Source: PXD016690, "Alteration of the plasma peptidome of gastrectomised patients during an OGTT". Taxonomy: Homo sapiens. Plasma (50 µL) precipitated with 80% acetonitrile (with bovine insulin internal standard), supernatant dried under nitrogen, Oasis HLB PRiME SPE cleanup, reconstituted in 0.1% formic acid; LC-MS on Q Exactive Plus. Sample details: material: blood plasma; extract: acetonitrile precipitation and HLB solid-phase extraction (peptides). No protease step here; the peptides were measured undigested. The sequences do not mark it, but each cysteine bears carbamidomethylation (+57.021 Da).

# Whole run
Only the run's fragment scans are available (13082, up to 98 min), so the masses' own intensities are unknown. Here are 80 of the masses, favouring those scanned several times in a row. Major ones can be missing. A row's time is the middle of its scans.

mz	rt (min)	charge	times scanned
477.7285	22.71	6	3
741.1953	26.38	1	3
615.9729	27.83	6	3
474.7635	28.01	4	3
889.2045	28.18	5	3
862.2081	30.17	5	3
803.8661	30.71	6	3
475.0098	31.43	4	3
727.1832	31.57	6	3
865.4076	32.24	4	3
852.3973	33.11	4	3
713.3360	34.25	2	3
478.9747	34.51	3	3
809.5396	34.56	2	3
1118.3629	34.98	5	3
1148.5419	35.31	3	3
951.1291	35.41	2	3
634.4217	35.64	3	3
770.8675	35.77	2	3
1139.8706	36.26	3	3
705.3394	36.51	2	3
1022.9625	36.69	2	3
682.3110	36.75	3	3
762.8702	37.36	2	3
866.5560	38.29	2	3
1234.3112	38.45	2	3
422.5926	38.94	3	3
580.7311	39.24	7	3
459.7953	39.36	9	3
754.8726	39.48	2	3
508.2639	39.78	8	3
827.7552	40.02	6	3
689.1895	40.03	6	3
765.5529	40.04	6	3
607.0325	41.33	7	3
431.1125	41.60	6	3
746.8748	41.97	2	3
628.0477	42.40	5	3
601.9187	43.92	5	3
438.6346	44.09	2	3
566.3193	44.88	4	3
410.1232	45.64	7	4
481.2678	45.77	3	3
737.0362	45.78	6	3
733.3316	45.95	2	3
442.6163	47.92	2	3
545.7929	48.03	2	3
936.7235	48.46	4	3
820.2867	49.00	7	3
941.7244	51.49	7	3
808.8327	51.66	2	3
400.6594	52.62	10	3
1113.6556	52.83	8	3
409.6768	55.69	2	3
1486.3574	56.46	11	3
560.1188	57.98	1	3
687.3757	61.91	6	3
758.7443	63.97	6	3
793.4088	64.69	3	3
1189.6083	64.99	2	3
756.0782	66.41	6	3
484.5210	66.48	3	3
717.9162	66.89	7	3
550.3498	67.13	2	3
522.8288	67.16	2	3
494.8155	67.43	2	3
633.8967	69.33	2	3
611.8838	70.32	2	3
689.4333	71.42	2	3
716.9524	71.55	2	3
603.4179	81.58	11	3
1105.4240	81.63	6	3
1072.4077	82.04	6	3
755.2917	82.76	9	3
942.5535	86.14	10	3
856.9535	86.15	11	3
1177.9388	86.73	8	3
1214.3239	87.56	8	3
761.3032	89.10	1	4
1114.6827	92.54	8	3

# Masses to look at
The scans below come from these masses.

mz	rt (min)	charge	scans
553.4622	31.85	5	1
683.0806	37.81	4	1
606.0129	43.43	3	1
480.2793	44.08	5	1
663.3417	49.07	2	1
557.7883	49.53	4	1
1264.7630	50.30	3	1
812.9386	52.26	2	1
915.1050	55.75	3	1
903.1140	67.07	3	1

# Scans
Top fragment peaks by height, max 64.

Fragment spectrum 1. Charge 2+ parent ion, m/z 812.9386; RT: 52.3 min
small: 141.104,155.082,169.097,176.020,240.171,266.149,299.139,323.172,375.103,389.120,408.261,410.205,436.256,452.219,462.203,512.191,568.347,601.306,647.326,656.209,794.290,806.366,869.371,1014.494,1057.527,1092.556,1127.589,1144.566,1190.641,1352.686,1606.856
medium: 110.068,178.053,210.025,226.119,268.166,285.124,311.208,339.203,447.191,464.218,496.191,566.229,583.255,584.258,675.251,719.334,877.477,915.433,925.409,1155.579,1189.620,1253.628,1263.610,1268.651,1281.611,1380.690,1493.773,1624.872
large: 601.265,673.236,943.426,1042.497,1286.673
Peak labels:
mz,ion
568.35,y5
877.48,y8 +PPD
1189.62,y12
1286.67,y13 +P
169.10,b2 +AP
226.12,b3 +G
339.20,b4 +L
436.26,b5 +P
1057.53,b12
1144.57,b13 +S
1281.61,b14 +H
1380.69,b15 +V
1493.77,b16 +L
1263.61,b14-H2O
141.10,a2
311.21,a4
408.26,a5
1253.63,a14
1624.87,p
266.15,int(PPA)
268.17,int(PGL)
323.17,int(PPAG)
410.21,int(PPAGS)
Peptide: APGLPPAGSPPDSHVLL
ID confidence: almost certain, 99%
Runners-up: none in contention

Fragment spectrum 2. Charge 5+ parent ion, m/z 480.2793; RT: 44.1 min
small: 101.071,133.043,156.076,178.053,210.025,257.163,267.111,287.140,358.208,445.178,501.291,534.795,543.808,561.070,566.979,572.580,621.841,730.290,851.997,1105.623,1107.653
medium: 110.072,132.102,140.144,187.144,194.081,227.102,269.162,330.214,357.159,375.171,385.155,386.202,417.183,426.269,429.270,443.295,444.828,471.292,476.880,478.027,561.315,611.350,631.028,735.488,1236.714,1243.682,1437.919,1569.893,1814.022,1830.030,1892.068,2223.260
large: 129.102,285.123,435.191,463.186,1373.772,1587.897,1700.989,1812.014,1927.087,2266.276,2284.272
Peak labels:
mz,ion
132.10,y1 +I
269.16,y2 +H
735.49,y6
1236.71,y10
1373.77,y11 +H
1587.90,y13 +TL
1700.99,y14 +L
1830.03,y15 +E
1927.09,y16 +P
2284.27,y19 +KQT
471.29,b4
2266.28,b19
1569.89,y13-H2O
1812.01,y15-H2O
443.30,a4
476.88,p-NH3^5+
227.10,int(PE)
257.16,int(KQ)
267.11,int(HE)
357.16,int(VCP)
358.21,int(KQT)
101.07,immonium Q
110.07,immonium H
133.04,immonium C(cam)
Peptide: IKQTPELTLHEIVCPKKLHI
ID confidence: almost certain, 99%
Runners-up: none in contention

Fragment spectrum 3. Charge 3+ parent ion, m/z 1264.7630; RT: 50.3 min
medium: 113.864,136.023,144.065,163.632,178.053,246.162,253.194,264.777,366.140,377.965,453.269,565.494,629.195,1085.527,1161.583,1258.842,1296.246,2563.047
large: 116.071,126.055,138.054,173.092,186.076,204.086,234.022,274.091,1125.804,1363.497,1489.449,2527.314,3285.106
Peak labels: none
Peptide: no peptide assigned

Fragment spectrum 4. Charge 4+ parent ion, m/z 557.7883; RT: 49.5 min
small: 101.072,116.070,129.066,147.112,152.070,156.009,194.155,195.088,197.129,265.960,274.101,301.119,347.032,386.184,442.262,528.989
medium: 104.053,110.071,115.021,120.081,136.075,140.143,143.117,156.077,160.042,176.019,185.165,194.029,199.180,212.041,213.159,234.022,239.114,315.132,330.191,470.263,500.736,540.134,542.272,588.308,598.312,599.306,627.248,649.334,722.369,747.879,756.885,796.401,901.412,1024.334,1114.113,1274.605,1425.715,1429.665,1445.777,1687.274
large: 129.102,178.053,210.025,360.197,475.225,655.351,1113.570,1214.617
Peak labels:
mz,ion
360.20,y3 +ARN
475.23,y4 +D
588.31,y5 +L
1214.62,y11
239.11,b2 +TH
386.18,b3 +F
542.27,b5 +GV
655.35,b6 +L
901.41,b8 +MD
1425.72,b13
756.89,b14^2+ +S
599.31,y11-NH3^2+
747.88,b14-H2O^2+
101.07,immonium Q
104.05,immonium M
110.07,immonium H
120.08,immonium F
Peptide: THFGVLMDLPRSASQLDARN
ID confidence: almost certain, 99%
Runners-up: none in contention

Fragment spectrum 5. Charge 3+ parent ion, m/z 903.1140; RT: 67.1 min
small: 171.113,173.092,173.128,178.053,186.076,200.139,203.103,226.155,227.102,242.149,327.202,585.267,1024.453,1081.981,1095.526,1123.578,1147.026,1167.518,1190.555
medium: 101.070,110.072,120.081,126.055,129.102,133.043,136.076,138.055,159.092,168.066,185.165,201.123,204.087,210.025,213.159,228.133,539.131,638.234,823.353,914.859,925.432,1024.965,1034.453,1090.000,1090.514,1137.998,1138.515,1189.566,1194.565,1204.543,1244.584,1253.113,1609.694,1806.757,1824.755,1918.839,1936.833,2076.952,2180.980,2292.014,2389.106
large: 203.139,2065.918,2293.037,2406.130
Peak labels:
mz,ion
203.14,y2 +IA
823.35,b7
1609.69,b13
1824.76,b15 +QS
2065.92,b17 +LQ
1090.00,b18^2+ +I
2293.04,b20 +GG
1147.03,b20^2+
2406.13,b21 +L
1253.11,b22^2+ +V
1806.76,b15-H2O
1024.45,b17-H2O^2+
1024.97,b17-NH3^2+
1138.00,b20-H2O^2+
1138.52,b20-NH3^2+
2389.11,b21-NH3
1194.57,b21-H2O^2+
1244.58,b22-NH3^2+
171.11,int(IG)
173.13,int(SL-CO)
185.17,int(LV-CO)
201.12,int(SL)
213.16,int(LV)
226.16,int(PK)
228.13,int(IGG)
242.15,int(LQ)
327.20,int(GGLV)
101.07,immonium Q
110.07,immonium H
120.08,immonium F
136.08,immonium Y
Peptide: ESPKEHDPFTYDYQSLQIGGLVIA
ID confidence: highly likely, 90%
Runners-up: none in contention

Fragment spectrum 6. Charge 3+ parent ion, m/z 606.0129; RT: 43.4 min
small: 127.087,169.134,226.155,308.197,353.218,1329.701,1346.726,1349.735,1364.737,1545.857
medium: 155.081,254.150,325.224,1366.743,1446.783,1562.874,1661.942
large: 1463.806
Peak labels:
mz,ion
1366.74,y11
1463.81,y12 +P
1562.87,y13 +V
1661.94,y14 +V
155.08,b2 +GP
254.15,b3 +V
353.22,b4 +V
1349.74,y11-NH3
1446.78,y12-NH3
1545.86,y13-NH3
127.09,a2
226.16,a3
325.22,a4
Peptide: GPVVPPCPGRIRHFKV
ID confidence: highly likely, 90%
Runners-up: none in contention

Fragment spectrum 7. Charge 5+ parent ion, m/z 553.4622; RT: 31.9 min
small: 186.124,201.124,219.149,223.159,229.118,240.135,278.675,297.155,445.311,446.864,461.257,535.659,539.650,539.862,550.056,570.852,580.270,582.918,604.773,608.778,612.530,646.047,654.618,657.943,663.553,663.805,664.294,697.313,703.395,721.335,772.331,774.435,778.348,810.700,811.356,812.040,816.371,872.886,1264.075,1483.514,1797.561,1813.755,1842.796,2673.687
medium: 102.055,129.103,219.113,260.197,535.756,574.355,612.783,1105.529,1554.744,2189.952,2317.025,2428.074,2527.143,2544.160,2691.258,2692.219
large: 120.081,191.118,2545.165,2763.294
Peak labels:
mz,ion
260.20,y2 +KL
445.31,y4 +GK
223.16,y4^2+
574.36,y5 +E
703.40,y6 +E
774.44,y7 +A
461.26,y8^2+ +F
1554.74,y13
2317.03,y19
2545.17,y21 +VE
2692.22,y22 +F
219.11,b2 +AF
1842.80,b15
2189.95,b18 +FAE
278.68,y5-H2O^2+
2428.07,y20-H2O
2527.14,y21-H2O
1264.08,y21-H2O^2+
191.12,a2
550.06,p-NH3^5+
186.12,int(GK)
201.12,int(VE-CO)
229.12,int(VE)
102.06,immonium E
120.08,immonium F
Peptide: AFVEKCCKADDKETCFAEEGKKL
ID confidence: highly likely, 90%
Runners-up: none in contention

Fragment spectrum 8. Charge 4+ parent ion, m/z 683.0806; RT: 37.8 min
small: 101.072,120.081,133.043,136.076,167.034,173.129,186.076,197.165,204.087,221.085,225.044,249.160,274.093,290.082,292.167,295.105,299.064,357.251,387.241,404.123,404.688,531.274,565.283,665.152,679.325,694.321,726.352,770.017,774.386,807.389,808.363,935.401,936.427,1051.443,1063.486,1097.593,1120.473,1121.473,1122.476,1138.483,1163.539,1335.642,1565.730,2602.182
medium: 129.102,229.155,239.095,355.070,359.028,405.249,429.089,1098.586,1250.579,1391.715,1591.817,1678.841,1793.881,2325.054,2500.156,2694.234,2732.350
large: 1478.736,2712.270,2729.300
Peak labels:
mz,ion
229.16,y2 +PL
357.25,y3 +K
935.40,y7
1063.49,y8 +K
1391.72,y11 +SKL
1478.74,y12 +S
1591.82,y13 +I
531.27,y13^3+
1678.84,y14 +S
1793.88,y15 +D
679.33,y17^3+ +NQ
2325.05,y19 +CE
292.17,b2 +KY
405.25,b3 +I
565.28,b4 +C
694.32,b5 +E
808.36,b6 +N
404.69,b6^2+
936.43,b7 +Q
1051.44,b8 +D
1138.48,b9 +S
387.24,b3-H2O
1120.47,b9-H2O
1121.47,b9-NH3
2729.30,p
404.12,int(CEN)
101.07,immonium Q
133.04,immonium C(cam)
136.08,immonium Y
1122.48,b9-NH3 13C
Peptide: KYICENQDSISSKLKECCEKPL
ID confidence: almost certain, 99%
Runners-up: none in contention

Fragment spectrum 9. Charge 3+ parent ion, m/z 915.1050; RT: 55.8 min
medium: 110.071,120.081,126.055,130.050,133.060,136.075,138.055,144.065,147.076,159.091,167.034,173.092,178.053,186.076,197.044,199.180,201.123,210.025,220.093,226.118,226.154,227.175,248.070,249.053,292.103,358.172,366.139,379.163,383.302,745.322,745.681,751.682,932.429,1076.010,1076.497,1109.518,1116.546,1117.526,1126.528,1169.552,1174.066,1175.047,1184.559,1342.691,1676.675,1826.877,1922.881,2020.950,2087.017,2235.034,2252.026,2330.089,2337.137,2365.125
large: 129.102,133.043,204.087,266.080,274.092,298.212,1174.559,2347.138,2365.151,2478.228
Peak labels:
mz,ion
266.08,y2 +CS
379.16,y3 +I
1922.88,b16
1076.01,b18^2+ +VE
2252.03,b19 +T
1126.53,b19^2+
2365.15,b20 +L
2478.23,b21 +I
248.07,y2-H2O
2235.03,b19-NH3
1117.53,b19-H2O^2+
2347.14,b20-H2O
1174.07,b20-H2O^2+
1174.56,b20-NH3^2+
173.09,a2
2337.14,a20
110.07,immonium H
120.08,immonium F
133.04,immonium C(cam)
Peptide: EASNCFAIRHFENKFAVETLICS
ID confidence: about even, 60%
Runners-up: none of these (about even, 40%)

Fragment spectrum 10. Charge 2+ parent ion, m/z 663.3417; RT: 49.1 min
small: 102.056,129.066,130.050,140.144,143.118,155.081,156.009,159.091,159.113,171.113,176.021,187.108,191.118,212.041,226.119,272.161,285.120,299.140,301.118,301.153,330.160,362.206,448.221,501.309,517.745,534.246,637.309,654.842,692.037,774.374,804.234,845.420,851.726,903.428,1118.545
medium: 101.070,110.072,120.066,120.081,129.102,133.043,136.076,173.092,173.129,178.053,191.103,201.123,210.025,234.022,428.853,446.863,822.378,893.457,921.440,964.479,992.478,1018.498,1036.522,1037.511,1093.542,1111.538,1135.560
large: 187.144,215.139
Peak labels:
mz,ion
120.07,y1 +T
191.10,y2 +A
964.48,y9
1111.54,y10 +F
215.14,b2 +TL
362.21,b3 +F
534.25,b5 +GD
1036.52,b9
1135.56,b10 +V
102.06,y1-H2O
173.09,y2-H2O
272.16,y3-H2O
1093.54,y10-H2O
1018.50,b9-H2O
1118.55,b10-NH3
187.14,a2
143.12,int(VA-CO)
171.11,int(VA)
173.13,int(TV-CO)
201.12,int(TV)
301.15,int(GDK)
448.22,int(FGDK)
120.08,immonium F
133.04,immonium C(cam)
Peptide: TLFGDKLCTVAT
ID confidence: almost certain, 99%
Runners-up: none in contention

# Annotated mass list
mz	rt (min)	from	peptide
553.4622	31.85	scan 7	AFVEKCCKADDKETCFAEEGKKL
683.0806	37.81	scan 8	KYICENQDSISSKLKECCEKPL
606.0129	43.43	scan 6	GPVVPPCPGRIRHFKV
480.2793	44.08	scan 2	IKQTPELTLHEIVCPKKLHI
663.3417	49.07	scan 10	TLFGDKLCTVAT
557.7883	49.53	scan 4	THFGVLMDLPRSASQLDARN
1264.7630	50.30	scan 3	unassigned
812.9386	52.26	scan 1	APGLPPAGSPPDSHVLL
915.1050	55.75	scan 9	EASNCFAIRHFENKFAVETLICS (uncertain)
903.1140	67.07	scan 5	ESPKEHDPFTYDYQSLQIGGLVIA